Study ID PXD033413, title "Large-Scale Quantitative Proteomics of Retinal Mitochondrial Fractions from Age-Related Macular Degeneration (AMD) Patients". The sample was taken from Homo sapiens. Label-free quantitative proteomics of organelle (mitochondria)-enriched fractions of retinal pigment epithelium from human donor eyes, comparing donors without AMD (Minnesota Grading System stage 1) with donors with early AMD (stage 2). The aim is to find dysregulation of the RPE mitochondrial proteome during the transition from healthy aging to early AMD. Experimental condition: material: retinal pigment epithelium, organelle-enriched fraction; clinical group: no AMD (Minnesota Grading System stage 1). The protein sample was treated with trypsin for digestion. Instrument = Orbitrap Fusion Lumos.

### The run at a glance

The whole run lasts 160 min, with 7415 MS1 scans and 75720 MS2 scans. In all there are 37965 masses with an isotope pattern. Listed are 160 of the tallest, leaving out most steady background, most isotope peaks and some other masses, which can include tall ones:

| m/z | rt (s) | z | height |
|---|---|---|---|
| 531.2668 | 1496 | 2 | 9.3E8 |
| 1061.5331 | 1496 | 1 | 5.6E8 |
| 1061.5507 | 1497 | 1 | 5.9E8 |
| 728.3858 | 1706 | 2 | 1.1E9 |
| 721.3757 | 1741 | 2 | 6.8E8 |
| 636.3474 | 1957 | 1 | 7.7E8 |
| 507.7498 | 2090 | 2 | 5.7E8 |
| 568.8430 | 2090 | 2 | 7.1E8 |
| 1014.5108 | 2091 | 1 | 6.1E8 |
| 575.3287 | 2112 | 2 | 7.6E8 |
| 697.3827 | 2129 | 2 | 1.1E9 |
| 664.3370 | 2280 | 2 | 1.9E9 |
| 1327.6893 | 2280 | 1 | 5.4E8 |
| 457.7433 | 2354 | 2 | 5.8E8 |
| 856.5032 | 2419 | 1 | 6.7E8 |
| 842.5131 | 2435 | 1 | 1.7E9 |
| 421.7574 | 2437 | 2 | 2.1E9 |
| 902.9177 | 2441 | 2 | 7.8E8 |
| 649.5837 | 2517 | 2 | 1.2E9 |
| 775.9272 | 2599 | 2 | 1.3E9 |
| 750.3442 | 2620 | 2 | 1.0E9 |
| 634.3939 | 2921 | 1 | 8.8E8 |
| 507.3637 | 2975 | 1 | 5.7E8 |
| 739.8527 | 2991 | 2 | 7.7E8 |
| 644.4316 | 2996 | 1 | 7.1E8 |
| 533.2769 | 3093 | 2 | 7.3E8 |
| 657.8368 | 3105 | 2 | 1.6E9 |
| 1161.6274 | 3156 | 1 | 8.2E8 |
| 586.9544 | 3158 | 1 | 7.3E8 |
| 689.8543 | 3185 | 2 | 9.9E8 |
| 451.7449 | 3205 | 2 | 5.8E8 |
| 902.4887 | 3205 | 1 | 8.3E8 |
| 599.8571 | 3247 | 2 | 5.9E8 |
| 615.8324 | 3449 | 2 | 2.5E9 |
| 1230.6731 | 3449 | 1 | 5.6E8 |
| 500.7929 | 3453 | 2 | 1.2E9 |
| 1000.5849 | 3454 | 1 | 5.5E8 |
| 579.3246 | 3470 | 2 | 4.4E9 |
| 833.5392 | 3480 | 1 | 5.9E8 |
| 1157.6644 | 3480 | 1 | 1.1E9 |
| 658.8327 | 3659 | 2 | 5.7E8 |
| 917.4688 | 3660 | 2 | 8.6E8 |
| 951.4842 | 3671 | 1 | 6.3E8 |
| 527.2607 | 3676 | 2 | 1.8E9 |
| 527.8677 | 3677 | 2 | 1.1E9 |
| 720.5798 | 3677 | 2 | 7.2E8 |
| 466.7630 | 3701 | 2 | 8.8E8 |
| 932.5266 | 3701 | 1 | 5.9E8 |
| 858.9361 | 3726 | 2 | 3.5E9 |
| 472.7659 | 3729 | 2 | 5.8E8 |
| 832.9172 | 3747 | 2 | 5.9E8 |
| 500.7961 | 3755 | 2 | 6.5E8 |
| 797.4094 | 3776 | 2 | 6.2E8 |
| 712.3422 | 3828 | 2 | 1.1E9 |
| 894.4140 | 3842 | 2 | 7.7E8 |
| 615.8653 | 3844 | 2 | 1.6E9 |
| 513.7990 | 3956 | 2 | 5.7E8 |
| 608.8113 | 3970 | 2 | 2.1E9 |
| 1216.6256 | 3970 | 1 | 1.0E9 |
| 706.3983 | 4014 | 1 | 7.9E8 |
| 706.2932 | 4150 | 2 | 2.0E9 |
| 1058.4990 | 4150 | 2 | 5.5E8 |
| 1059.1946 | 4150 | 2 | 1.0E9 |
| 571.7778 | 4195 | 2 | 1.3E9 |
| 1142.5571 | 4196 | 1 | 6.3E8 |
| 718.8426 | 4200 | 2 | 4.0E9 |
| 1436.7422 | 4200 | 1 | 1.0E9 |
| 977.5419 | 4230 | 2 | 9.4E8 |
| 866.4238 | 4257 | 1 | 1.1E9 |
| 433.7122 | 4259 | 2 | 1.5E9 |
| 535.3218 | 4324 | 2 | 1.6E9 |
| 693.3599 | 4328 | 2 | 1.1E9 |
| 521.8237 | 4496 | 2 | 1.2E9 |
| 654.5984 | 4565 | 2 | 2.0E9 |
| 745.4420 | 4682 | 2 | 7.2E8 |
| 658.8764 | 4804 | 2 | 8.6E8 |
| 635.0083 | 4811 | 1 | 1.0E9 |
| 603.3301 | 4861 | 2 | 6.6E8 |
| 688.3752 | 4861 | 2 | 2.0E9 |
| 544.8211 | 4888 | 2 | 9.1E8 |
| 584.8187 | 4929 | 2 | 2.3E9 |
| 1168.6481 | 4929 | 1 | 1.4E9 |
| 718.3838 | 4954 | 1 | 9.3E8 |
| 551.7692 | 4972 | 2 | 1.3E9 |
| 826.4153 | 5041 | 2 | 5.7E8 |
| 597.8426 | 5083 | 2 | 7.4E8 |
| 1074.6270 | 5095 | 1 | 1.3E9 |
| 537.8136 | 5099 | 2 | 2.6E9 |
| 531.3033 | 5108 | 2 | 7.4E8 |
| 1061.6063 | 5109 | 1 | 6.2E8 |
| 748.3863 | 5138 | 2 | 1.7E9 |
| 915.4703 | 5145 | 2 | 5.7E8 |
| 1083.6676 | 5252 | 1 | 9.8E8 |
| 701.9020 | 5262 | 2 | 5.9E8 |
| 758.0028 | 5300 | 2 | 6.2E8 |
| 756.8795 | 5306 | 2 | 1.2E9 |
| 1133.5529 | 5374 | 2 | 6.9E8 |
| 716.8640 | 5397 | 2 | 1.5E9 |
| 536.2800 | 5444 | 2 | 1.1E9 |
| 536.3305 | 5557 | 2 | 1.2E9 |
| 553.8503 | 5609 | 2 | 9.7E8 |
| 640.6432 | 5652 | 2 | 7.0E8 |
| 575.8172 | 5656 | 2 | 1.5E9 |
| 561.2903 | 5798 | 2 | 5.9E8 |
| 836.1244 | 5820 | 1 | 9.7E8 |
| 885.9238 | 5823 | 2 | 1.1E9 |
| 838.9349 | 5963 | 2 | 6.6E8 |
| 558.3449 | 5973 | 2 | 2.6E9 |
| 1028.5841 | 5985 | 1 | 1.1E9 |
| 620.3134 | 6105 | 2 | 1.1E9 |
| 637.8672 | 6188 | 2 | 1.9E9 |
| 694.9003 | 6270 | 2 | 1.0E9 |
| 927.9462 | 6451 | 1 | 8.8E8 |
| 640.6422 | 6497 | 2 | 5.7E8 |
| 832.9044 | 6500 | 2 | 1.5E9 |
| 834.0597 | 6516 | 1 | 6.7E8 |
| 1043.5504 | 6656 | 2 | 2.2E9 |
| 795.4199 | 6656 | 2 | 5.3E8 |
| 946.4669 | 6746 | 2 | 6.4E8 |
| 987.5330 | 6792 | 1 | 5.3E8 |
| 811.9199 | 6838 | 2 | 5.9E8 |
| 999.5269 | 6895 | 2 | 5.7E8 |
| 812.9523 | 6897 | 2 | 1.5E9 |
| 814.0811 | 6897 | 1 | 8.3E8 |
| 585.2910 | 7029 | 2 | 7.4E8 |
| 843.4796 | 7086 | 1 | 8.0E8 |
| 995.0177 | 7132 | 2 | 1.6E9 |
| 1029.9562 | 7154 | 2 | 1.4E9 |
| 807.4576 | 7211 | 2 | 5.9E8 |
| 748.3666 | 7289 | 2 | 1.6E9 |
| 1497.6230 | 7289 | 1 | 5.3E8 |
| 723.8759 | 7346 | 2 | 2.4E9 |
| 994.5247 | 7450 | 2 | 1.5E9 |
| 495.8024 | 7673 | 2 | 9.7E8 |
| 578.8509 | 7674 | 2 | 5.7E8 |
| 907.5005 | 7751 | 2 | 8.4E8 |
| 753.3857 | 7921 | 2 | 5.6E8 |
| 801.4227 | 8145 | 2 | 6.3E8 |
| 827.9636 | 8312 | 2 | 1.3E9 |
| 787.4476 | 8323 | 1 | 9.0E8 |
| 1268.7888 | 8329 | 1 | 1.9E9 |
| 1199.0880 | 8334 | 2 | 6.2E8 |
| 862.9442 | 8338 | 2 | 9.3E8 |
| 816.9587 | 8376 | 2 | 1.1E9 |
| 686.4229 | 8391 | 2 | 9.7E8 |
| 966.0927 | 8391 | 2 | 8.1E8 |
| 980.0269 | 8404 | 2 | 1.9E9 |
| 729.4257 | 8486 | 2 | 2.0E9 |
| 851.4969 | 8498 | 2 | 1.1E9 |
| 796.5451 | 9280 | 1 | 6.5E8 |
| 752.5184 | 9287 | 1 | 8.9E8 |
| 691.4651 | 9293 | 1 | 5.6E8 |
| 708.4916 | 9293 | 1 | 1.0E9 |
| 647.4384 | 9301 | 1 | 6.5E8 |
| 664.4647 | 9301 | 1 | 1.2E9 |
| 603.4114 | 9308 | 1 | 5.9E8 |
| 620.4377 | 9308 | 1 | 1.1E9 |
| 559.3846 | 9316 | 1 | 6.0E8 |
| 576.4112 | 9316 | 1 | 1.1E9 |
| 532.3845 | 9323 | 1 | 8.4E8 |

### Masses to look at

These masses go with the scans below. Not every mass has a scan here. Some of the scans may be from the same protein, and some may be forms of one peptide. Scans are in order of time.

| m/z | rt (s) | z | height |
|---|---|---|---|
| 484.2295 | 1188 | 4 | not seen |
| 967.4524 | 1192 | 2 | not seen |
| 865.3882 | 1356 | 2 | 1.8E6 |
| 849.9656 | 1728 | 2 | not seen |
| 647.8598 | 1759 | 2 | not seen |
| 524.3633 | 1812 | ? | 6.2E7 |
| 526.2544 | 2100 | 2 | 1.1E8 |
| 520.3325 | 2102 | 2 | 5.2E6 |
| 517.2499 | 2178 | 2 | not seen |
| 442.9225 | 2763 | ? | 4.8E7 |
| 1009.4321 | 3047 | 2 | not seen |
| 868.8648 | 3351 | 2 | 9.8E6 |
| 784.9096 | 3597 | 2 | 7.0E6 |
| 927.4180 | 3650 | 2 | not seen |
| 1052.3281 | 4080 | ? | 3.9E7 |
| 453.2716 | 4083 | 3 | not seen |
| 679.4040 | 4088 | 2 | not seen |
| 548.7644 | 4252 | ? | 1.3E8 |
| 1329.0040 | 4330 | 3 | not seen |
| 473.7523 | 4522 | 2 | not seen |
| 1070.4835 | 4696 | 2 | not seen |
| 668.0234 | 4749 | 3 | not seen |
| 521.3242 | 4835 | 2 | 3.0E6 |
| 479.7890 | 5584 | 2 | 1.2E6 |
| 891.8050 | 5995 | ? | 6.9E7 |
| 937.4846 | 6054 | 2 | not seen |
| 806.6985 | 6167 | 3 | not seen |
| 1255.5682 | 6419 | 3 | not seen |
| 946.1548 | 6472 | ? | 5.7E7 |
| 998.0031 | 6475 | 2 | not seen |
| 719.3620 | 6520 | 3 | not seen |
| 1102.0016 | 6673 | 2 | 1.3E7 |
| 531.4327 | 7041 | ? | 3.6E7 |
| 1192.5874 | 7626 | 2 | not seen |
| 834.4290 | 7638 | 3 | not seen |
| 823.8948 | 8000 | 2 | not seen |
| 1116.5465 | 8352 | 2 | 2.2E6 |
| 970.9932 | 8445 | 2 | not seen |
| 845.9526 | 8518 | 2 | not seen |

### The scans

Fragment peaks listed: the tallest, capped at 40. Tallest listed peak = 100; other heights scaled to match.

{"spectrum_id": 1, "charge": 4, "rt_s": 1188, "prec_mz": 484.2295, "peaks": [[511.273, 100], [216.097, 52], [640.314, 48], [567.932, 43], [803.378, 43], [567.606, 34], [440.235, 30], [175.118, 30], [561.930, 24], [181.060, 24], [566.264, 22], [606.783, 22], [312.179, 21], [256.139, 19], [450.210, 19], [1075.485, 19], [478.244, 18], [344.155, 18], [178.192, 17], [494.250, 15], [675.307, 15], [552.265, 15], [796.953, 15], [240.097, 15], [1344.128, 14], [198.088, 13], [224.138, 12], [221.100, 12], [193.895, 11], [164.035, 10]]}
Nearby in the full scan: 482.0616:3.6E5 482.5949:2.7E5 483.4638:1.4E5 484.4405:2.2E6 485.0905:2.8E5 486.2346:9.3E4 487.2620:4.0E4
Sequences that fit:
  SQQLQHHGSQYEAQHR (99%)
Source protein: Suppressor of tumorigenicity 7 protein (ST7, Q9NRC1)
Marked peaks: 175.118 (y1), 198.088 (b2-H2O), 216.097 (b2), 256.139 (y4++), 312.179 (y2), 344.155 (b3), 440.235 (y3), 450.210 (b8-NH3++), 494.250 (y4-NH3), 511.273 (y4), 566.264 (b10++), 606.783 (y10++), 640.314 (y5), 675.307 (y11++), 803.378 (y6), 1075.485 (y9)

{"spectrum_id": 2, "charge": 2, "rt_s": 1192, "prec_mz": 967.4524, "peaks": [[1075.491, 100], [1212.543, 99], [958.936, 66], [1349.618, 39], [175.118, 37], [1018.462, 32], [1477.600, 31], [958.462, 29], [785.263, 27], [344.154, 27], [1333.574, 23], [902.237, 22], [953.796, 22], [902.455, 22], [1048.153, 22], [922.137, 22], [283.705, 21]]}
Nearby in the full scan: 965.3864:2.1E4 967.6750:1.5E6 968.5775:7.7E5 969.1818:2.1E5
The same neutral mass as scan 1, at another charge and at about the same time. Recurring here: scan 1's b3, y1 and y9.
Sequences that fit:
  SQQLQHHGSQYEAQHR (90%)
Source protein: Suppressor of tumorigenicity 7 protein (ST7, Q9NRC1)
Marked peaks: 175.118 (y1), 344.154 (b3), 958.462 (precursor-H2O++), 958.936 (precursor-NH3++), 1018.462 (y8), 1075.491 (y9), 1212.543 (y10), 1349.618 (y11)

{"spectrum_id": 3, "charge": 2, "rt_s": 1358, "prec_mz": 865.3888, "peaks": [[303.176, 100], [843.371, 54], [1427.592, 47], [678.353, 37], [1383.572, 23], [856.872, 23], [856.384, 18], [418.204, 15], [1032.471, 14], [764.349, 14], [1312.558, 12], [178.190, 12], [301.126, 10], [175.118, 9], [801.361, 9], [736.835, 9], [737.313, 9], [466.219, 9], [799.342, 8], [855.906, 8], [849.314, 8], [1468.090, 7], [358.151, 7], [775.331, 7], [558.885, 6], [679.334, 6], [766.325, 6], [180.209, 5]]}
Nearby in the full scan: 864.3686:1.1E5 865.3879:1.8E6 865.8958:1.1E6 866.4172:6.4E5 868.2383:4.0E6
Sequences that fit:
  TPNEEIDRQNDDQR (90%)
Source protein: Dedicator of cytokinesis protein 7 (DOCK7, Q96N67)
Marked peaks: 175.118 (y1), 303.176 (y2), 418.204 (y3), 466.219 (y7++), 766.325 (y12++), 775.331 (y6), 799.342 (b7), 856.384 (precursor-H2O++), 856.872 (precursor-NH3++), 1312.558 (b11), 1427.592 (b12)

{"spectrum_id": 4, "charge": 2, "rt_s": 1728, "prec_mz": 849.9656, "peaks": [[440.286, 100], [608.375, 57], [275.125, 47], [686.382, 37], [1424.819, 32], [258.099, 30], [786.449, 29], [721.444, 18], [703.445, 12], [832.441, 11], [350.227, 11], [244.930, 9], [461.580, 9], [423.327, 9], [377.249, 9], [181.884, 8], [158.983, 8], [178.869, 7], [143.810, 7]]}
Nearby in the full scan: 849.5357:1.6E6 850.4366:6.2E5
Sequences that fit:
  HHPVTVQTIPQATAAK (60%)
  anything else (40%)
Source protein: Centrosomal protein POC5 (POC5, Q8NA72), if the peptide is right
Marked peaks: 275.125 (b2), 686.382 (y7), 1424.819 (y14)

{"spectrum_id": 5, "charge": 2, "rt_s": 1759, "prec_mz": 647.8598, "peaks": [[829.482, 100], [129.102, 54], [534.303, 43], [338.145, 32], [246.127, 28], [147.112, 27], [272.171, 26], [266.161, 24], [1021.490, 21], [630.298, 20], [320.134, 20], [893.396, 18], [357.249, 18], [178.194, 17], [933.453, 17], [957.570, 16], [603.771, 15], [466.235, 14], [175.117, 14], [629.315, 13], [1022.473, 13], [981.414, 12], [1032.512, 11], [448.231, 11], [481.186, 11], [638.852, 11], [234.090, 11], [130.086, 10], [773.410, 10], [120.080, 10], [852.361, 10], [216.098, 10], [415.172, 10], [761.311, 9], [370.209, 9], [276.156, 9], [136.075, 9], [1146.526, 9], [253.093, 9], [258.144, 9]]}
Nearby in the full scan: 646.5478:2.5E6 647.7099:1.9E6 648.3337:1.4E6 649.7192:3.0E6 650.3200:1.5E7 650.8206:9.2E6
Sequences that fit:
  EAHKPPVFIEK (90%)
Source protein: Palladin (PALLD, Q8WX93)
Marked peaks: 120.080 (immonium F), 129.102 (y1-H2O), 130.086 (y1-NH3), 147.112 (y1), 258.144 (y2-H2O), 276.156 (y2), 320.134 (b3-H2O), 338.145 (b3), 448.231 (b4-H2O), 466.235 (b4), 638.852 (precursor-H2O++), 829.482 (y7), 957.570 (y8)

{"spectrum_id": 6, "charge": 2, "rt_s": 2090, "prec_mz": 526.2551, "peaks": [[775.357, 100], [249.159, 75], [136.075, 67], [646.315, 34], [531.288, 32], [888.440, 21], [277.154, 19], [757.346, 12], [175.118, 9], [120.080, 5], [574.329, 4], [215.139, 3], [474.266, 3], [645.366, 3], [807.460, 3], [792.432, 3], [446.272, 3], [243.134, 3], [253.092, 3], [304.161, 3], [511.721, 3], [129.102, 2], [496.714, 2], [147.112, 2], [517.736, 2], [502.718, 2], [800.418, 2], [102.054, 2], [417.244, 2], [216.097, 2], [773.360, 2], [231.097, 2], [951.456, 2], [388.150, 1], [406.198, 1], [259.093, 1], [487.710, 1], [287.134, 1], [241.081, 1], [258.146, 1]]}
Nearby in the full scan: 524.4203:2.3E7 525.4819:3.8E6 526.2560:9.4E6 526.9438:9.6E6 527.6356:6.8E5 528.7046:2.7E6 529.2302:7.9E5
Sequences that fit:
  YLEDGGLER (99%)
Source protein: Epoxide hydrolase 1 (EPHX1, P07099)
Marked peaks: 102.054 (immonium E), 136.075 (immonium Y), 175.118 (y1), 215.139 (int LE-CO), 243.134 (int LE), 249.159 (a2), 277.154 (b2), 287.134 (y2-NH3), 304.161 (y2), 406.198 (b3), 417.244 (y3), 474.266 (y4), 531.288 (y5), 646.315 (y6), 757.346 (y7-H2O), 775.357 (y7), 888.440 (y8)

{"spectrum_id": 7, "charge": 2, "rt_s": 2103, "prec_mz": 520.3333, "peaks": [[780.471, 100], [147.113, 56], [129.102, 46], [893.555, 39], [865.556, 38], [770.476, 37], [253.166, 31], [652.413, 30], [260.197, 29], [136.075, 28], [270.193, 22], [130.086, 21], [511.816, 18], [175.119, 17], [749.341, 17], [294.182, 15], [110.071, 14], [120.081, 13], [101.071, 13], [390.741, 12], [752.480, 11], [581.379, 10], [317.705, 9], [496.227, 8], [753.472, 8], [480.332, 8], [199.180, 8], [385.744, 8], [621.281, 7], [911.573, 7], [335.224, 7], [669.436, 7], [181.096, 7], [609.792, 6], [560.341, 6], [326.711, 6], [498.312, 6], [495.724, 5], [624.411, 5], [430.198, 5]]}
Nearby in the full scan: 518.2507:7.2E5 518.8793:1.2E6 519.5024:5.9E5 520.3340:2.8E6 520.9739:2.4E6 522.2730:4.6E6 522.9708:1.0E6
Sequences that fit:
  LRPITAQLK (99%)
Source protein: Dedicator of cytokinesis protein 7 (DOCK7, Q96N67)
Marked peaks: 101.071 (immonium Q), 129.102 (y1-H2O), 130.086 (y1-NH3), 147.113 (y1), 253.166 (b2-NH3), 260.197 (y2), 270.193 (b2), 317.705 (b6-H2O++), 326.711 (b6++), 385.744 (y7++), 390.741 (b7++), 480.332 (b4), 511.816 (precursor-NH3++), 560.341 (y5), 581.379 (b5), 652.413 (b6), 752.480 (a7), 770.476 (y7), 780.471 (b7), 865.556 (a8), 893.555 (b8)

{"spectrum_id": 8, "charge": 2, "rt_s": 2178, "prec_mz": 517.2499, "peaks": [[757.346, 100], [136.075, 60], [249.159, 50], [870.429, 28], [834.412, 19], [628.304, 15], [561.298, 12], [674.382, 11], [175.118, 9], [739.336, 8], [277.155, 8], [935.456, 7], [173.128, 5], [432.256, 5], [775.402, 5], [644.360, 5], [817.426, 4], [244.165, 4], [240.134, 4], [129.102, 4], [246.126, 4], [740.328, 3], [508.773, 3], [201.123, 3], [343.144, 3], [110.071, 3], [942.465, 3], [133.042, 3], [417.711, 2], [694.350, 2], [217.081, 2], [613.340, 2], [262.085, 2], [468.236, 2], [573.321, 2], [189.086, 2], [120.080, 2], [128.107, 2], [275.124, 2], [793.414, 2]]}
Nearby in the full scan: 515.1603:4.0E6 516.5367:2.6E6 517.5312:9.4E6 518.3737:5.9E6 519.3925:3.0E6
Against scan 6, this peptide measures about 18.01 Da lighter. Recurring here: that scan's b2 and y1. Shifted by that mass: scan 6's y6 to 628.304, y7 to 757.346, y8 to 870.429.
Sequences that fit:
  YLED(-h2o)GGLER (70%)
  YLEDGGLE(-h2o)R (15%)
  anything else (15%)
Source protein: Epoxide hydrolase 1 (EPHX1, P07099)
Marked peaks for the leading candidate: 136.075 (immonium Y), 175.118 (y1), 249.159 (a2), 277.155 (b2), 628.304 (y6), 739.336 (y7-H2O), 757.346 (y7), 870.429 (y8)

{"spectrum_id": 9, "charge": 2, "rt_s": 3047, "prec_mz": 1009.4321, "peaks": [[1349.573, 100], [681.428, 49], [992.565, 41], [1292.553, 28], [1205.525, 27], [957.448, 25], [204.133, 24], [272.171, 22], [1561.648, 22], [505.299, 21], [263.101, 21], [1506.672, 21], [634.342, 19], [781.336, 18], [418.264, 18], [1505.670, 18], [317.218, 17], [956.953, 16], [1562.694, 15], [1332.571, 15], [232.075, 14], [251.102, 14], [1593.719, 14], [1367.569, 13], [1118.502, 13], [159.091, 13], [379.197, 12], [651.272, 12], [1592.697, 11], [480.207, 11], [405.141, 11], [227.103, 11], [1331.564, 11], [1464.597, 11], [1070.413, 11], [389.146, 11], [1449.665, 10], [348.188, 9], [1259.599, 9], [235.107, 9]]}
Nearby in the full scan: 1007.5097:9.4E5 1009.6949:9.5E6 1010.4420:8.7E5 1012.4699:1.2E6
Sequences that fit:
  FDYSGVGSSD(-h2o)GNSEESTLGK (55%)
  FDYSGVGSSDGNS(-h2o)EESTLGK (15%)
  FDYSGVGSSDGNSE(-h2o)ESTLGK (10%)
  anything else (20%)
Source protein: Palmitoyl-protein thioesterase ABHD10, mitochondrial (ABHD10, Q9NUJ1)
Marked peaks for the leading candidate: 204.133 (y2), 235.107 (a2), 251.102 (int YS), 263.101 (b2), 317.218 (y3), 418.264 (y4), 505.299 (y5), 634.342 (y6), 651.272 (b6-H2O), 1118.502 (y11), 1205.525 (y12), 1292.553 (y13), 1331.564 (y14-H2O), 1332.571 (y14-H2O iso1), 1349.573 (y14), 1505.670 (y16), 1506.672 (y16 iso1), 1592.697 (y17)

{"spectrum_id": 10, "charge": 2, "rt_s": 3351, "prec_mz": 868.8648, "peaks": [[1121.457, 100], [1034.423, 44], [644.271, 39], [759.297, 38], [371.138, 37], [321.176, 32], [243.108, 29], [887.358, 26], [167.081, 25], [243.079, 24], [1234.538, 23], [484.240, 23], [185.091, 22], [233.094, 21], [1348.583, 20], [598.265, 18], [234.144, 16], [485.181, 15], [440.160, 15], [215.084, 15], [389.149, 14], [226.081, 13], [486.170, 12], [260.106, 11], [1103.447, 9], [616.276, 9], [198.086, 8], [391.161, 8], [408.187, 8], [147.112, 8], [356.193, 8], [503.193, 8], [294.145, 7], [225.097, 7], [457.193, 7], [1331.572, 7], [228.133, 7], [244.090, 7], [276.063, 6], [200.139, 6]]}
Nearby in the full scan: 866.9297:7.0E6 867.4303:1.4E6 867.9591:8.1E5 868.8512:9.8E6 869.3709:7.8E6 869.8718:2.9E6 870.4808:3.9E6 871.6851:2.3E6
Sequences that fit:
  EMQNLSFQDC(cam)YSSK (99%)
Source protein: Enoyl-CoA hydratase, mitochondrial (ECHS1, P30084)
Marked peaks: 147.112 (y1), 200.139 (int NL-CO), 228.133 (int NL), 233.094 (a2), 234.144 (y2), 243.079 (b2-H2O), 243.108 (int QN), 260.106 (int MQ), 276.063 (int DC(cam)), 321.176 (y3), 356.193 (int QNL), 371.138 (b3-H2O), 389.149 (b3), 391.161 (int FQD), 484.240 (y4), 485.181 (b4-H2O), 486.170 (b4-NH3), 503.193 (b4), 598.265 (b5-H2O), 616.276 (b5), 644.271 (y5), 759.297 (y6), 887.358 (y7), 1034.423 (y8), 1103.447 (y9-H2O), 1121.457 (y9), 1234.538 (y10), 1348.583 (y11)

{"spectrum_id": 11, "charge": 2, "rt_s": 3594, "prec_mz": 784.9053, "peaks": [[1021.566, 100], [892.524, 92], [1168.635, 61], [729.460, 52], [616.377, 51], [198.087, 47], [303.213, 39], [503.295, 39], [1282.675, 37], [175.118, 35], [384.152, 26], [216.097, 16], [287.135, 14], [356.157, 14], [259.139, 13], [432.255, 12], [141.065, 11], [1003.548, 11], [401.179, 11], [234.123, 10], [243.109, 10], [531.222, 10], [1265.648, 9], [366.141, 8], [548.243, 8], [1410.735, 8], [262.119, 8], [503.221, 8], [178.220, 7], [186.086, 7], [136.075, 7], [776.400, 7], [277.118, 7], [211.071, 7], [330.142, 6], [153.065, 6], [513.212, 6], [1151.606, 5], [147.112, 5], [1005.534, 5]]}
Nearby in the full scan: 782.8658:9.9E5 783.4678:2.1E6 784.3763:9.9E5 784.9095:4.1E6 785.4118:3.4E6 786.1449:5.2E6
Sequences that fit:
  ASGANFEYIIAEKR (99%)
Source protein: Enoyl-CoA hydratase, mitochondrial (ECHS1, P30084)
Marked peaks: 136.075 (immonium Y), 141.065 (b2-H2O), 175.118 (y1), 186.086 (int AN), 198.087 (b3-H2O), 216.097 (b3), 234.123 (int NF-CO), 243.109 (int GAN), 259.139 (a4), 262.119 (int NF), 277.118 (int FE), 287.135 (b4), 303.213 (y2), 330.142 (int SGAN), 384.152 (b5-NH3), 401.179 (b5), 432.255 (y3), 503.295 (y4), 531.222 (b6-NH3), 548.243 (b6), 616.377 (y5), 729.460 (y6), 776.400 (precursor-NH3++), 892.524 (y7), 1003.548 (y8-H2O), 1021.566 (y8), 1151.606 (y9-NH3), 1168.635 (y9), 1265.648 (y10-NH3), 1282.675 (y10), 1410.735 (y12)

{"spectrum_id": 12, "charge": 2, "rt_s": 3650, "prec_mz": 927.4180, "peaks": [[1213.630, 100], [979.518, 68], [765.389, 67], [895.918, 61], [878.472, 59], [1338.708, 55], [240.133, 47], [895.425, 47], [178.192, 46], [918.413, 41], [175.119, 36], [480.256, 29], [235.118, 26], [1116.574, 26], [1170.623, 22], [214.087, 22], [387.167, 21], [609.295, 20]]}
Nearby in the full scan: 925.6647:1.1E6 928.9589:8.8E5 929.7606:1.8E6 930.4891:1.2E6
Sequences that fit:
  FM(ox)ADC(cam)PHTIGVEFGTR (99%)
Source protein: Ras-related protein Rab-14 (RAB14, P61106)
Marked peaks: 175.119 (y1), 235.118 (int PH), 480.256 (y4), 609.295 (y5), 765.389 (y7), 878.472 (y8), 895.425 (precursor-CH4SO++), 918.413 (precursor-H2O++), 979.518 (y9), 1116.574 (y10), 1213.630 (y11)

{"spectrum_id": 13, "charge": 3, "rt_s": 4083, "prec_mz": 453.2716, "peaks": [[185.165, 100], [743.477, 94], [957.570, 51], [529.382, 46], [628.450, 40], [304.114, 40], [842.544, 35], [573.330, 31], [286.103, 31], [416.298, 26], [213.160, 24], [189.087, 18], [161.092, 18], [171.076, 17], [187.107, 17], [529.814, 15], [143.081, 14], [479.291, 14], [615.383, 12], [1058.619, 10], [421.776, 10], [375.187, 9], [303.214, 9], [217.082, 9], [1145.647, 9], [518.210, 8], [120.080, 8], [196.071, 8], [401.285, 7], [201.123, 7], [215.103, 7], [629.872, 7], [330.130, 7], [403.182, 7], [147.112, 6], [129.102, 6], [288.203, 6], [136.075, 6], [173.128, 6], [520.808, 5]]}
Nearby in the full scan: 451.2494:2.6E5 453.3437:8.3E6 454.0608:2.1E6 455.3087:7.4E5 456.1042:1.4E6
Sequences that fit:
  VLSTDVDVILRK (99%)
Source protein: Palmitoyl-protein thioesterase ABHD10, mitochondrial (ABHD10, Q9NUJ1)
Marked peaks: 129.102 (y1-H2O), 147.112 (y1), 161.092 (int ST-CO), 171.076 (int ST-H2O), 173.128 (int LS-CO), 185.165 (a2), 187.107 (int DV-CO), 189.087 (int ST), 201.123 (int LS), 213.160 (b2), 215.103 (int DV), 217.082 (int TD), 286.103 (int STD-H2O), 303.214 (y2), 304.114 (int STD), 330.130 (int DVD), 403.182 (int STDV), 416.298 (y3), 421.776 (y7++), 479.291 (y8++), 520.808 (y9-H2O++), 529.382 (y4), 529.814 (y9++), 573.330 (y10++), 628.450 (y5), 629.872 (y11++), 743.477 (y6), 842.544 (y7), 957.570 (y8), 1058.619 (y9), 1145.647 (y10)

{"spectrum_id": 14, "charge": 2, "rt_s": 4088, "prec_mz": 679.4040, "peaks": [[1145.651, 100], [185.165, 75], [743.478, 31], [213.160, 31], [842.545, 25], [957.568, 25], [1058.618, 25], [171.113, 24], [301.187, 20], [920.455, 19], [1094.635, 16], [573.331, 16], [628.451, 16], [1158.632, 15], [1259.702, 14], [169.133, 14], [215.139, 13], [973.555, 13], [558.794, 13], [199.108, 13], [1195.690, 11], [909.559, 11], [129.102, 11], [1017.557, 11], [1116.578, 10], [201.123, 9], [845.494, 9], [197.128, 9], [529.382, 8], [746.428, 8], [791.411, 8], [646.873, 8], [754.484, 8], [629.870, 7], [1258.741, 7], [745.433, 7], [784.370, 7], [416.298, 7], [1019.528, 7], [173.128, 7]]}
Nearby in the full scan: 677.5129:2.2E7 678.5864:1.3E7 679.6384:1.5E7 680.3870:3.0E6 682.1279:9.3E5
The same neutral mass as scan 13, at another charge and at about the same time. The peaks in common include that scan's y5, y6, y7, y8, y9, y10, y10++ and y11++.
Sequences that fit:
  VLSTDVDVILRK (99%)
Source protein: Palmitoyl-protein thioesterase ABHD10, mitochondrial (ABHD10, Q9NUJ1)
Marked peaks: 129.102 (y1-H2O), 173.128 (int LS-CO), 185.165 (a2), 201.123 (int LS), 213.160 (b2), 416.298 (y3), 529.382 (y4), 573.331 (y10++), 628.451 (y5), 629.870 (y11++), 743.478 (y6), 842.545 (y7), 957.568 (y8), 1058.618 (y9), 1145.651 (y10), 1258.741 (y11)

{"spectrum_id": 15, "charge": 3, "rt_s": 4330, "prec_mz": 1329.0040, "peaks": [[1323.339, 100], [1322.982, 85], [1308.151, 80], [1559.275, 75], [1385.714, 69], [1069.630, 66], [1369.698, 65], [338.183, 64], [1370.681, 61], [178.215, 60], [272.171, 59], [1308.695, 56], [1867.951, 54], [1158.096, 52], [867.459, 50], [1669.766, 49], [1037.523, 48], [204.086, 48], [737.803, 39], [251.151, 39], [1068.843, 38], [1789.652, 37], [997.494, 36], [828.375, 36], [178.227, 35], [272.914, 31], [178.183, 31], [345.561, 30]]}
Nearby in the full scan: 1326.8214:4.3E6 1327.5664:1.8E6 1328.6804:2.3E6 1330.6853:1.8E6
Sequences that fit:
  IHSLSSNKPQRPVFTHEN(deam)IQGGGEPFQALYNYTPR picked at isotope +1 (50%)
  IHSLSSNKPQ(deam)RPVFTHENIQGGGEPFQALYNYTPR picked at isotope +1 (5%)
  anything else (45%)
Source protein: Sorbin and SH3 domain-containing protein 2 (SORBS2, O94875), if the peptide is right
Marked peaks for the leading candidate: 251.151 (b2), 272.171 (y2), 338.183 (b3), 867.459 (b8), 997.494 (y8), 1037.523 (b18++), 1158.096 (b20++), 1308.151 (b24++), 1322.982 (precursor-NH3+++), 1369.698 (y11), 1559.275 (y27++), 1669.766 (y15)

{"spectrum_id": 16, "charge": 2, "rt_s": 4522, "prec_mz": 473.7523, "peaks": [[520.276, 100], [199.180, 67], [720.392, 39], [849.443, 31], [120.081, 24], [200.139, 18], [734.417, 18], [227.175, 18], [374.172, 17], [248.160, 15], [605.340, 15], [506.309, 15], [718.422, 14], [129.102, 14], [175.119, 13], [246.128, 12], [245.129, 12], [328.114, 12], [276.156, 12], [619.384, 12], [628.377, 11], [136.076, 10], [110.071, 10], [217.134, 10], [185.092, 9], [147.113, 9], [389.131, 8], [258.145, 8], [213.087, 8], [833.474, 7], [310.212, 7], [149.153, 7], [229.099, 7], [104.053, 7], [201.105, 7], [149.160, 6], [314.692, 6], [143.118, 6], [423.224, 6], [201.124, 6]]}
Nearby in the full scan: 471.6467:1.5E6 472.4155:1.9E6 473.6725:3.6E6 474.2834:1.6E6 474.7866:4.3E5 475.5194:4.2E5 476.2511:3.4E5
Sequences that fit:
  PDDLAFLR (99%)
Source protein: Mannosyl-oligosaccharide glucosidase (MOGS, Q13724)
Marked peaks: 120.081 (immonium F), 175.119 (y1), 185.092 (a2), 213.087 (b2), 328.114 (b3), 506.309 (y4), 619.384 (y5), 734.417 (y6), 849.443 (y7)

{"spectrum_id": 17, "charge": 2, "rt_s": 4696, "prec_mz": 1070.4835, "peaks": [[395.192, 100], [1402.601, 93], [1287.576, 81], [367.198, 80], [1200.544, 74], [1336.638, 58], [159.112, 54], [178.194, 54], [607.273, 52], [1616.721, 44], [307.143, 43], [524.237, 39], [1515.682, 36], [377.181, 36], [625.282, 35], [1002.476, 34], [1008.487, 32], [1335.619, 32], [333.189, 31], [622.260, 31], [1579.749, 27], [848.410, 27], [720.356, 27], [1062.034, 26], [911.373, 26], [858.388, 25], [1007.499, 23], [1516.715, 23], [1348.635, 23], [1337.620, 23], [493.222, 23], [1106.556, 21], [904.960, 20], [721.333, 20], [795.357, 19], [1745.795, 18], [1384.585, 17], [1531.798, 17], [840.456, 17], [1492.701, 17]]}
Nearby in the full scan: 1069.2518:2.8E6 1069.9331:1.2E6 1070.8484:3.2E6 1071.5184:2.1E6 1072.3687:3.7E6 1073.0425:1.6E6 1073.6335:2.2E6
Sequences that fit:
  (pyro)-QPSVETLDSPTGSHVEWC(cam)K (99%)
Source protein: Phosphatidylinositol-3-phosphate phosphatase MTMR1 (MTMR1, Q13613)
Marked peaks: 307.143 (y2), 367.198 (a4), 377.181 (b4-H2O), 395.192 (b4), 493.222 (y3), 524.237 (b5), 607.273 (b6-H2O), 622.260 (y4), 625.282 (b6), 720.356 (b7-H2O), 721.333 (y5), 858.388 (y6), 1200.544 (y10), 1287.576 (y11), 1384.585 (y12-H2O), 1402.601 (y12), 1515.682 (y13), 1616.721 (y14)

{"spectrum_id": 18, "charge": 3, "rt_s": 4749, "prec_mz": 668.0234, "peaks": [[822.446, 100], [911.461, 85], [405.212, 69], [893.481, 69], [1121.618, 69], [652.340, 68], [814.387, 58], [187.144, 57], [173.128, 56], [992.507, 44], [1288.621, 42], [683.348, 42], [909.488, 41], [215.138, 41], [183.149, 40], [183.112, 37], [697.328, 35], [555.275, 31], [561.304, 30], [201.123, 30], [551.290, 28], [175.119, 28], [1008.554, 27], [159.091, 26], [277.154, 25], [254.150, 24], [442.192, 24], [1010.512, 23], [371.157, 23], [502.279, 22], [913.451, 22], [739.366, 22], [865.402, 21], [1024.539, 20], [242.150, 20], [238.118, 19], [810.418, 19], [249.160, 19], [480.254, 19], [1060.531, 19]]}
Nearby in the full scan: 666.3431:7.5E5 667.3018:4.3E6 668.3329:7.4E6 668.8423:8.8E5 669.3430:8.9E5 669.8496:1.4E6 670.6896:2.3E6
Sequences that fit:
  KAYSTTSIASVAGLTAAAYR (90%)
Source protein: NADH dehydrogenase [ubiquinone] 1 alpha subcomplex subunit 11 (NDUFA11, Q86Y39)
Marked peaks: 175.119 (y1), 183.112 (b2-NH3), 242.150 (int AGL), 480.254 (y4), 739.366 (b7), 822.446 (y8), 893.481 (y9), 992.507 (b10-H2O), 1010.512 (b10)

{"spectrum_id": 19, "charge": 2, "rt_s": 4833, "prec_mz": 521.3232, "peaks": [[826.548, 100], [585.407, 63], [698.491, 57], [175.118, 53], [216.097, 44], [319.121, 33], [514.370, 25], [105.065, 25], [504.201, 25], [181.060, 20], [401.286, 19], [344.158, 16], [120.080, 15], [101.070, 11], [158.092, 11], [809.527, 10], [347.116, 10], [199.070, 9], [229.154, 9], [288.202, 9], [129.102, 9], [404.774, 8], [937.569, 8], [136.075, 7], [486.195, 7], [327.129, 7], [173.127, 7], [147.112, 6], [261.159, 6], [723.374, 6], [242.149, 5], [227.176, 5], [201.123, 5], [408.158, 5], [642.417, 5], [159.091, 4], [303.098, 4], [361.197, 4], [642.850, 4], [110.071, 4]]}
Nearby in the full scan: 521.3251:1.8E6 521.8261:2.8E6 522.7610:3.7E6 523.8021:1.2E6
Sequences that fit:
  SQQLALLLR (99%)
Source protein: Cadherin EGF LAG seven-pass G-type receptor 2 (CELSR2, Q9HCU4)
Marked peaks: 101.070 (immonium Q), 158.092 (y1-NH3), 175.118 (y1), 199.070 (b2-NH3), 216.097 (b2), 227.176 (int LL), 242.149 (int QL), 288.202 (y2), 327.129 (b3-NH3), 344.158 (b3), 401.286 (y3), 514.370 (y4), 585.407 (y5), 698.491 (y6), 809.527 (y7-NH3), 826.548 (y7)

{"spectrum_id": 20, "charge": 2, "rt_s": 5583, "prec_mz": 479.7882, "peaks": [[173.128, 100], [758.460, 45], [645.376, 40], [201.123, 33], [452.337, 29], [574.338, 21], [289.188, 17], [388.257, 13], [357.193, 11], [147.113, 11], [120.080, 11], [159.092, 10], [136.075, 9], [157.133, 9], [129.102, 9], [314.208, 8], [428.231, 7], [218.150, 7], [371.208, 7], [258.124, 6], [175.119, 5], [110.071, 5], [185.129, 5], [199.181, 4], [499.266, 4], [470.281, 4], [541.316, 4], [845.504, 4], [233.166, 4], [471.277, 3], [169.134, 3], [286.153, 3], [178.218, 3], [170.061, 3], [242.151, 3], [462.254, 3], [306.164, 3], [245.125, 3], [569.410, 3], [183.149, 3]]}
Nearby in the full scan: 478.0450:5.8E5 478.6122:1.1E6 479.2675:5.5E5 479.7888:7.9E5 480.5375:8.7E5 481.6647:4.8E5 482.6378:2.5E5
Sequences that fit:
  SLLAWVAAK (99%)
Source protein: Mitochondrial ribonuclease P catalytic subunit (PRORP, O15091)
Marked peaks: 129.102 (y1-H2O), 147.113 (y1), 157.133 (int LA-CO), 159.092 (immonium W), 173.128 (a2), 185.129 (int LA), 201.123 (b2), 218.150 (y2), 242.151 (int VAA), 258.124 (int AW), 286.153 (int WV), 289.188 (y3), 314.208 (b3), 357.193 (int AWV), 371.208 (int LAW), 388.257 (y4), 428.231 (int AWVA), 470.281 (int LAWV), 471.277 (precursor-NH3++), 574.338 (y5), 645.376 (y6), 758.460 (y7)

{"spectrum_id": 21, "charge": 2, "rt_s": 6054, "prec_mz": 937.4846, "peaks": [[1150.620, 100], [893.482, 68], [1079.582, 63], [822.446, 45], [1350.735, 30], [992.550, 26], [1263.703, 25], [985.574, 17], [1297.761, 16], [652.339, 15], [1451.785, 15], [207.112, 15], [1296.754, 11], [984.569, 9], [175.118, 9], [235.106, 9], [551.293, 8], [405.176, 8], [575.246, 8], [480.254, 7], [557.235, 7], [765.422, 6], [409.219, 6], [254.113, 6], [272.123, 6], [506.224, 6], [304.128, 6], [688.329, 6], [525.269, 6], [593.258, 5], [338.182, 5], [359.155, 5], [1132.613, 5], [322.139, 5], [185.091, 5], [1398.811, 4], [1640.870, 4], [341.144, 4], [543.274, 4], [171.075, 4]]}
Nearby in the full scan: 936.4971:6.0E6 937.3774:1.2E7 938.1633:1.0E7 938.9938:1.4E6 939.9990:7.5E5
Compared with scan 18, this peptide measures about 128.09 Da lighter. Shared peaks include scan 18's y1, y4, y8 and y9.
Sequences that fit:
  AYSTTSIASVAGLTAAAYR (99%)
Source protein: NADH dehydrogenase [ubiquinone] 1 alpha subcomplex subunit 11 (NDUFA11, Q86Y39)
Marked peaks: 175.118 (y1), 207.112 (a2), 235.106 (b2), 304.128 (b3-H2O), 322.139 (b3), 338.182 (y2), 405.176 (b4-H2O), 409.219 (y3), 480.254 (y4), 506.224 (b5-H2O), 551.293 (y5), 593.258 (b6-H2O), 652.339 (y6), 765.422 (y7), 822.446 (y8), 893.482 (y9), 992.550 (y10), 1079.582 (y11), 1132.613 (y12-H2O), 1150.620 (y12), 1263.703 (y13), 1350.735 (y14), 1451.785 (y15)

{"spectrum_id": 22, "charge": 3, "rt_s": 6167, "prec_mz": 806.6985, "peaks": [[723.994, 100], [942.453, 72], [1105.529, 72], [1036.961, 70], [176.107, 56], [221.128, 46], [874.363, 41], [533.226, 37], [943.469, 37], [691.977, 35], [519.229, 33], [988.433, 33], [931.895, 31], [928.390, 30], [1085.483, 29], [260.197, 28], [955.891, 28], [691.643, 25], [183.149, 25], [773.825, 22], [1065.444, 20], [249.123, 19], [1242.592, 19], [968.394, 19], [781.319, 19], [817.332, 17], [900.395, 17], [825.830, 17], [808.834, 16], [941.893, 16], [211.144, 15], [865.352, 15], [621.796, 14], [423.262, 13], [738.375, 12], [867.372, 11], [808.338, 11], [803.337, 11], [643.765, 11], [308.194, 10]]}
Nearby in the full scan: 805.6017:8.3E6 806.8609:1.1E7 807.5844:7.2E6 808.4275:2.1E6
Sequences that fit:
  FTPPLED(-h2o)SC(cam)FHYGFNSNYLK (65%)
  FTPPLEDS(-h2o)C(cam)FHYGFNSNYLK (20%)
  anything else (15%)
Source protein: Epoxide hydrolase 1 (EPHX1, P07099)
Marked peaks for the leading candidate: 183.149 (int PL-CO), 211.144 (int PL), 221.128 (a2), 249.123 (b2), 260.197 (y2), 308.194 (int PPL), 423.262 (y3), 621.796 (y10++), 691.643 (y17+++), 691.977 (y17+++ iso1), 723.994 (y18+++), 738.375 (y6), 867.372 (y14++), 931.895 (y15++), 942.453 (y8), 988.433 (y16++), 1036.961 (y17++), 1085.483 (y18++), 1105.529 (y9), 1242.592 (y10)

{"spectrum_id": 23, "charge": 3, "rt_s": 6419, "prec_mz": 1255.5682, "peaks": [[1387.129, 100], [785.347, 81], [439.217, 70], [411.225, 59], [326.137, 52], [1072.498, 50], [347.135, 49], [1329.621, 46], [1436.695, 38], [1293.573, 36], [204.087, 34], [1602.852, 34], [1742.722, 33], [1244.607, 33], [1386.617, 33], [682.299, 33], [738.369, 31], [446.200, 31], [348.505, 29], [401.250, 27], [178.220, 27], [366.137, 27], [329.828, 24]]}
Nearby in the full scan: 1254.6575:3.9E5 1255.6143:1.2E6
Sequences that fit: no confident match

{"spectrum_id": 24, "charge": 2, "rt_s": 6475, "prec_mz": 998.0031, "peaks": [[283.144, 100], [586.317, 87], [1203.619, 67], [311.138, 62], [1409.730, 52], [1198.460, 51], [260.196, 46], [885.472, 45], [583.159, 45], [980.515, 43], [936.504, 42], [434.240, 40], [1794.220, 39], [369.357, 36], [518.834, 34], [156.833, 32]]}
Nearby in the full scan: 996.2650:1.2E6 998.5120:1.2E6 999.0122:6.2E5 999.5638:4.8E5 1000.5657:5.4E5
Sequences that fit:
  FYFQC(cam)EGHEPTLLLIK (90%)
Source protein: TBC1 domain family member 24 (TBC1D24, Q9ULP9)
Marked peaks: 260.196 (y2), 283.144 (a2), 311.138 (b2), 1198.460 (b9), 1409.730 (y12)

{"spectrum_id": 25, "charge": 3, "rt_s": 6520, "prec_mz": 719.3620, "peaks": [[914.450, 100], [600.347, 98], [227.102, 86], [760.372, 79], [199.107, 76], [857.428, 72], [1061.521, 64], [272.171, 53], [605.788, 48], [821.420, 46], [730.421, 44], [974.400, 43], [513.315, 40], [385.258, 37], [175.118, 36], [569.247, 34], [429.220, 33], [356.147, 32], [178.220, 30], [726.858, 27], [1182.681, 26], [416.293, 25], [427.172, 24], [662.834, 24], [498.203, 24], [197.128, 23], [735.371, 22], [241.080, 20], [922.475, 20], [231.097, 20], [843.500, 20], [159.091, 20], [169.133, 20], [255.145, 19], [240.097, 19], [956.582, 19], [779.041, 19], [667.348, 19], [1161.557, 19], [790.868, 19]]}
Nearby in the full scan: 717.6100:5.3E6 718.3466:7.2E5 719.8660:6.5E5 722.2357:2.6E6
Sequences that fit: no confident match

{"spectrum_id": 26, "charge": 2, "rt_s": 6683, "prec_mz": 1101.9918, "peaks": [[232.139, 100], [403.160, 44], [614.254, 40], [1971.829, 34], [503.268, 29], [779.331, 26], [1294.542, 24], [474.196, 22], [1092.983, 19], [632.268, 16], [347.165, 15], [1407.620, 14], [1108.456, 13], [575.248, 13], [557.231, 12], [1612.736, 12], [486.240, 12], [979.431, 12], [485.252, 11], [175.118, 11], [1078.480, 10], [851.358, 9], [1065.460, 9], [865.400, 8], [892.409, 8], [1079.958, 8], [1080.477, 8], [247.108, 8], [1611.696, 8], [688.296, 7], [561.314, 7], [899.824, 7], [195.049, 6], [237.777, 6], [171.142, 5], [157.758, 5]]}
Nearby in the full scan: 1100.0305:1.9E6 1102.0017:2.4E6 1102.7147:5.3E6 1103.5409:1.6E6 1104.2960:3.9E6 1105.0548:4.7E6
Sequences that fit:
  (pyro)-QYQATGFLWEQYSDRDGR (99%)
Source protein: Mannosyl-oligosaccharide glucosidase (MOGS, Q13724)
Marked peaks: 175.118 (y1), 232.139 (y2), 247.108 (a2), 347.165 (y3), 403.160 (b3), 474.196 (b4), 485.252 (y4-H2O), 486.240 (y4-NH3), 503.268 (y4), 557.231 (b5-H2O), 575.248 (b5), 614.254 (b6-H2O), 632.268 (b6), 688.296 (y6-NH3), 779.331 (b7), 851.358 (y7-NH3), 865.400 (y14++), 892.409 (b8), 979.431 (y8-NH3), 1078.480 (b9), 1092.983 (precursor-H2O++), 1108.456 (y9-NH3), 1294.542 (y10-NH3), 1407.620 (y11-NH3), 1611.696 (y13-NH3), 1971.829 (b16)

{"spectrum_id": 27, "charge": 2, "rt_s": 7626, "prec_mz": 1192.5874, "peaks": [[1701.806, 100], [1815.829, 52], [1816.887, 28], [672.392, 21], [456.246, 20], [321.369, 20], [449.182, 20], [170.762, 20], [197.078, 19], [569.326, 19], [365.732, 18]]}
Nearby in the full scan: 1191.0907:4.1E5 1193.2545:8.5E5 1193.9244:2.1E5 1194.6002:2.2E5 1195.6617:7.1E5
Sequences that fit:
  VLENINPEENDMTLQELLNR (60%)
  anything else (40%)
Source protein: Mirror-image polydactyly gene 1 protein (MIPOL1, Q8TD10), if the peptide is right
Marked peaks: 456.246 (b4), 569.326 (b5), 1701.806 (y14), 1815.829 (y15)

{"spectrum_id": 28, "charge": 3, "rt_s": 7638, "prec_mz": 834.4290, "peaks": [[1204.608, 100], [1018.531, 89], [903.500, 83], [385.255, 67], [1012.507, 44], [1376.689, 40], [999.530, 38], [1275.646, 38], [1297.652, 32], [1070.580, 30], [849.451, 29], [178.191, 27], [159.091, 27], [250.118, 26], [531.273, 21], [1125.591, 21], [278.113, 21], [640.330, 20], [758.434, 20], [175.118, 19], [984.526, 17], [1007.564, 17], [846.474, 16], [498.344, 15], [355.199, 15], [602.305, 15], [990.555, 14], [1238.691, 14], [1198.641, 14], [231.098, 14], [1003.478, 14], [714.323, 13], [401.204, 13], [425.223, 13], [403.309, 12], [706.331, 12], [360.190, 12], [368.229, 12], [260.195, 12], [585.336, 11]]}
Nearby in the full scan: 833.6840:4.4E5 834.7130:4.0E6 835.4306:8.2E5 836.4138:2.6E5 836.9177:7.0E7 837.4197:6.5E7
Sequences that fit:
  LRQPPPC(cam)YLTAWDGSNFLPLR (99%)
Source protein: Guanine nucleotide-exchange factor SEC12 (PREB, Q9HCU5)
Marked peaks: 159.091 (immonium W), 175.118 (y1), 368.229 (y3-NH3), 385.255 (y3), 425.223 (b7++), 498.344 (y4), 640.330 (b11-H2O++), 846.474 (y7), 849.451 (b7), 903.500 (y8), 1012.507 (b8), 1018.531 (y9), 1125.591 (b9), 1204.608 (y10), 1275.646 (y11), 1297.652 (b11), 1376.689 (y12)

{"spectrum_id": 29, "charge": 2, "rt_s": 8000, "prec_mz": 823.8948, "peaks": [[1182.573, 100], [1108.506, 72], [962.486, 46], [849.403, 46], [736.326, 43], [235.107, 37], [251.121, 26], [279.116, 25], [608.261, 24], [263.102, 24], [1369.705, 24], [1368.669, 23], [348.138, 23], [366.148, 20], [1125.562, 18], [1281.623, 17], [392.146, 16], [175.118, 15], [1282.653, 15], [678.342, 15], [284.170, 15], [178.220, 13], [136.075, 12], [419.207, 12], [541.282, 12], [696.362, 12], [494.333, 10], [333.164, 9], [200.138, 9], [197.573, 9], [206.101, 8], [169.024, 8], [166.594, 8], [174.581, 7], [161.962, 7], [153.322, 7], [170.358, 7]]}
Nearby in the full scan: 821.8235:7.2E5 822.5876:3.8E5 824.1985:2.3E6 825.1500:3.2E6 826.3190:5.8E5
Sequences that fit:
  MFSVGYLIQC(cam)C(cam)LR (99%)
Source protein: Transmembrane protein 135 (TMEM135, Q86UB9)
Marked peaks: 136.075 (immonium Y), 175.118 (y1), 235.107 (int FS), 251.121 (a2), 279.116 (b2), 348.138 (b3-H2O), 366.148 (b3), 608.261 (y4), 736.326 (y5), 849.403 (y6), 962.486 (y7), 1182.573 (y9), 1368.669 (y11)

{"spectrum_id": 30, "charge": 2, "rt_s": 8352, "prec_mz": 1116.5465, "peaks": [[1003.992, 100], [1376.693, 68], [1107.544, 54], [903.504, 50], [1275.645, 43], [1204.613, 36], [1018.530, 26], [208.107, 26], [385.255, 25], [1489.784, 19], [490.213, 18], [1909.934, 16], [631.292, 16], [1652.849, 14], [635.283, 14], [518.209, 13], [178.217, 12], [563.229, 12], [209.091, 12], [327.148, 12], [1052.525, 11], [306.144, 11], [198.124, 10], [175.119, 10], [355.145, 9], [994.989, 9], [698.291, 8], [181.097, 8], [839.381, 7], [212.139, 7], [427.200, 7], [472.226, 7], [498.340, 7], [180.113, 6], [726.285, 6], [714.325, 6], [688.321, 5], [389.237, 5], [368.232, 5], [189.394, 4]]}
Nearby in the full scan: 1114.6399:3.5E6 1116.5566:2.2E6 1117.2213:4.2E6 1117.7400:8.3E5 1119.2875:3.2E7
Compared with scan 28, this peptide measures about 269.19 Da lighter. Shared peaks include scan 28's y1, y3, y4, y8, y9, y10, y11 and y12.
Sequences that fit:
  QPPPC(cam)YLTAWDGSNFLPLR (99%)
Source protein: Guanine nucleotide-exchange factor SEC12 (PREB, Q9HCU5)
Marked peaks: 175.119 (y1), 198.124 (a2), 208.107 (b2-H2O), 209.091 (b2-NH3), 306.144 (b3-NH3), 355.145 (int PPC(cam)), 368.232 (y3-NH3), 385.255 (y3), 498.340 (y4), 518.209 (int PPC(cam)Y), 563.229 (b5-NH3), 631.292 (int PPC(cam)YL), 635.283 (int PC(cam)YLT), 726.285 (b6-NH3), 839.381 (b7-NH3), 903.504 (y8), 994.989 (y17-H2O++), 1003.992 (y17++), 1018.530 (y9), 1052.525 (y18++), 1107.544 (precursor-H2O++), 1204.613 (y10), 1275.645 (y11), 1376.693 (y12), 1489.784 (y13), 1652.849 (y14), 1909.934 (y16)

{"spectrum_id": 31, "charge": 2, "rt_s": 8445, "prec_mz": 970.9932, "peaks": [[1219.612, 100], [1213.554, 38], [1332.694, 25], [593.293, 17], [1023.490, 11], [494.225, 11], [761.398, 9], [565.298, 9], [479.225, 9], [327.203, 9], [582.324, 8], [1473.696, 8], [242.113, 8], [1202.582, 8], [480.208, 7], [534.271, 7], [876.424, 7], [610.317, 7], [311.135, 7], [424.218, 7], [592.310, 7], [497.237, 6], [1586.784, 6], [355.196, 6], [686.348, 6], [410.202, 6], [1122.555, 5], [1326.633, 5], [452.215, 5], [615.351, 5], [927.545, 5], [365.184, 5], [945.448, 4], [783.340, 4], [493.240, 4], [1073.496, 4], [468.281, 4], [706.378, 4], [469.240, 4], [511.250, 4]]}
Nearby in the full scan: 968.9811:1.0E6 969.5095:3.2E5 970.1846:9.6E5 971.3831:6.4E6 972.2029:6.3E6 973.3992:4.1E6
Sequences that fit:
  SPGIIFIPGYLSYMN(-nh3)GTK (35%)
  anything else (65%)
Source protein: Palmitoyl-protein thioesterase ABHD10, mitochondrial (ABHD10, Q9NUJ1), if the peptide is right
Marked peaks: 242.113 (b3), 327.203 (a4), 355.196 (b4), 468.281 (b5), 615.351 (b6), 783.340 (y7), 1213.554 (y11), 1326.633 (y12), 1473.696 (y13), 1586.784 (y14)

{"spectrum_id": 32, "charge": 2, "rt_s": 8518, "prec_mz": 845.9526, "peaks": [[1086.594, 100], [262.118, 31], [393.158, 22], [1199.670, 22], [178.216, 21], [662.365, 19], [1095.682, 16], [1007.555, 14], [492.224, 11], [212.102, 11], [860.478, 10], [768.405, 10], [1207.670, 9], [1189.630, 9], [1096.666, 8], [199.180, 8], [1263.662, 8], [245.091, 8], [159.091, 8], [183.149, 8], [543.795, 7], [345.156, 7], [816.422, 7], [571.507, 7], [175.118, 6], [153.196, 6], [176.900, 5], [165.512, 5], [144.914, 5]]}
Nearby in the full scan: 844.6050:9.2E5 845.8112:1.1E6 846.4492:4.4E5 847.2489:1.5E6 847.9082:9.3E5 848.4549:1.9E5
Sequences that fit:
  FNMVIPLVDGMIVSR (90%)
Source protein: Ral GTPase-activating protein subunit beta (RALGAPB, Q86X10)
Marked peaks: 175.118 (y1), 245.091 (b2-NH3), 262.118 (b2), 345.156 (int NMV), 393.158 (b3), 492.224 (b4), 543.795 (y10++), 662.365 (y6), 1086.594 (y10), 1199.670 (y11)

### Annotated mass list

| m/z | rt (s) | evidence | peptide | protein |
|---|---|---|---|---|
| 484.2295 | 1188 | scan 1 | SQQLQHHGSQYEAQHR | ST7 |
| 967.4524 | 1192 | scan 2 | SQQLQHHGSQYEAQHR | ST7 |
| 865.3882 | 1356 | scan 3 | TPNEEIDRQNDDQR | DOCK7 |
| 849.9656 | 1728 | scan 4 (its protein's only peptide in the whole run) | HHPVTVQTIPQATAAK (uncertain) | POC5, if the peptide is right (rests on one peptide) |
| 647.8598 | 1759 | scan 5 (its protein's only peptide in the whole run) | EAHKPPVFIEK | PALLD (rests on one peptide) |
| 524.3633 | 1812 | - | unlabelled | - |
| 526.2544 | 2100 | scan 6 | YLEDGGLER | EPHX1 |
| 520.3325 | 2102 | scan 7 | LRPITAQLK | DOCK7 |
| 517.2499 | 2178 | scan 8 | YLED(-h2o)GGLER (site uncertain) | EPHX1 |
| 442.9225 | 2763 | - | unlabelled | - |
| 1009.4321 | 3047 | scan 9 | FDYSGVGSSD(-h2o)GNSEESTLGK (site uncertain) | ABHD10 |
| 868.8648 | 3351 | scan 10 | EMQNLSFQDC(cam)YSSK | ECHS1 |
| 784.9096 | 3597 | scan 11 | ASGANFEYIIAEKR | ECHS1 |
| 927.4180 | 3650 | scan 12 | FM(ox)ADC(cam)PHTIGVEFGTR | RAB14 |
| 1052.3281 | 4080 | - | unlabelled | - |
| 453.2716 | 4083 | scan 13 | VLSTDVDVILRK | ABHD10 |
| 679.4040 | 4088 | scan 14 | VLSTDVDVILRK | ABHD10 |
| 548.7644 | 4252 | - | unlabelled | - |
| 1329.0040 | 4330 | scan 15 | IHSLSSNKPQRPVFTHEN(deam)IQGGGEPFQALYNYTPR picked at isotope +1 (uncertain) | SORBS2, if the peptide is right |
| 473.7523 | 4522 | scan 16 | PDDLAFLR | MOGS |
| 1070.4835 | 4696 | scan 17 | (pyro)-QPSVETLDSPTGSHVEWC(cam)K | MTMR1 |
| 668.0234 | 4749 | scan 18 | KAYSTTSIASVAGLTAAAYR | NDUFA11 |
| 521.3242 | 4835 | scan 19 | SQQLALLLR | CELSR2 |
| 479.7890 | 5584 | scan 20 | SLLAWVAAK | PRORP |
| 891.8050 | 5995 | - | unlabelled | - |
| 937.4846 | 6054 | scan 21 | AYSTTSIASVAGLTAAAYR | NDUFA11 |
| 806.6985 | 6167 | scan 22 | FTPPLED(-h2o)SC(cam)FHYGFNSNYLK (site uncertain) | EPHX1 |
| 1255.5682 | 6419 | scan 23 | unlabelled | - |
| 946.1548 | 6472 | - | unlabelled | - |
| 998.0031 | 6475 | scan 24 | FYFQC(cam)EGHEPTLLLIK | TBC1D24 |
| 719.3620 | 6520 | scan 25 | unlabelled | - |
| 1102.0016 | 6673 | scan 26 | (pyro)-QYQATGFLWEQYSDRDGR | MOGS |
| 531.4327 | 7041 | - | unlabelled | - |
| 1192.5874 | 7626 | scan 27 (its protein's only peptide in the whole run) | VLENINPEENDMTLQELLNR (uncertain) | MIPOL1, if the peptide is right (rests on one peptide) |
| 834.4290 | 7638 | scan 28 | LRQPPPC(cam)YLTAWDGSNFLPLR | PREB |
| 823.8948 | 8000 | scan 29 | MFSVGYLIQC(cam)C(cam)LR | TMEM135 |
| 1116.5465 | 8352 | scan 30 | QPPPC(cam)YLTAWDGSNFLPLR | PREB |
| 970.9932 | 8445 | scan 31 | SPGIIFIPGYLSYMN(-nh3)GTK (only a guess) | ABHD10, if the peptide is right |
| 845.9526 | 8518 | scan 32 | FNMVIPLVDGMIVSR | RALGAPB |

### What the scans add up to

- Scans 3 and 7: 2 peptides of Dedicator of cytokinesis protein 7 (DOCK7, Q96N67). These scans cover residues 214-227 and 502-510 of its 2140 residues.
- Scans 6, 8 and 22: 2 peptides of Epoxide hydrolase 1 (EPHX1, P07099). These scans cover residues 72-91 and 339-347 of its 455 residues.
- Scans 9, 13 and 14: 2 peptides of Palmitoyl-protein thioesterase ABHD10, mitochondrial (ABHD10, Q9NUJ1). These scans cover residues 110-129 and 264-275 of its 306 residues. Scan 31 may belong here too.
- Scans 10 and 11: 2 peptides of Enoyl-CoA hydratase, mitochondrial (ECHS1, P30084). These scans cover residues 28-41 and 102-115 of its 290 residues.
- Scans 16 and 26: 2 peptides of Mannosyl-oligosaccharide glucosidase (MOGS, Q13724). These scans cover residues 528-535 and 798-815 of its 837 residues.
- Scans 18 and 21: 2 peptides of NADH dehydrogenase [ubiquinone] 1 alpha subcomplex subunit 11 (NDUFA11, Q86Y39). These scans cover residues 21-40 of its 141 residues.
- Scans 28 and 30: 2 peptides of Guanine nucleotide-exchange factor SEC12 (PREB, Q9HCU5). These scans cover residues 274-294 of its 417 residues.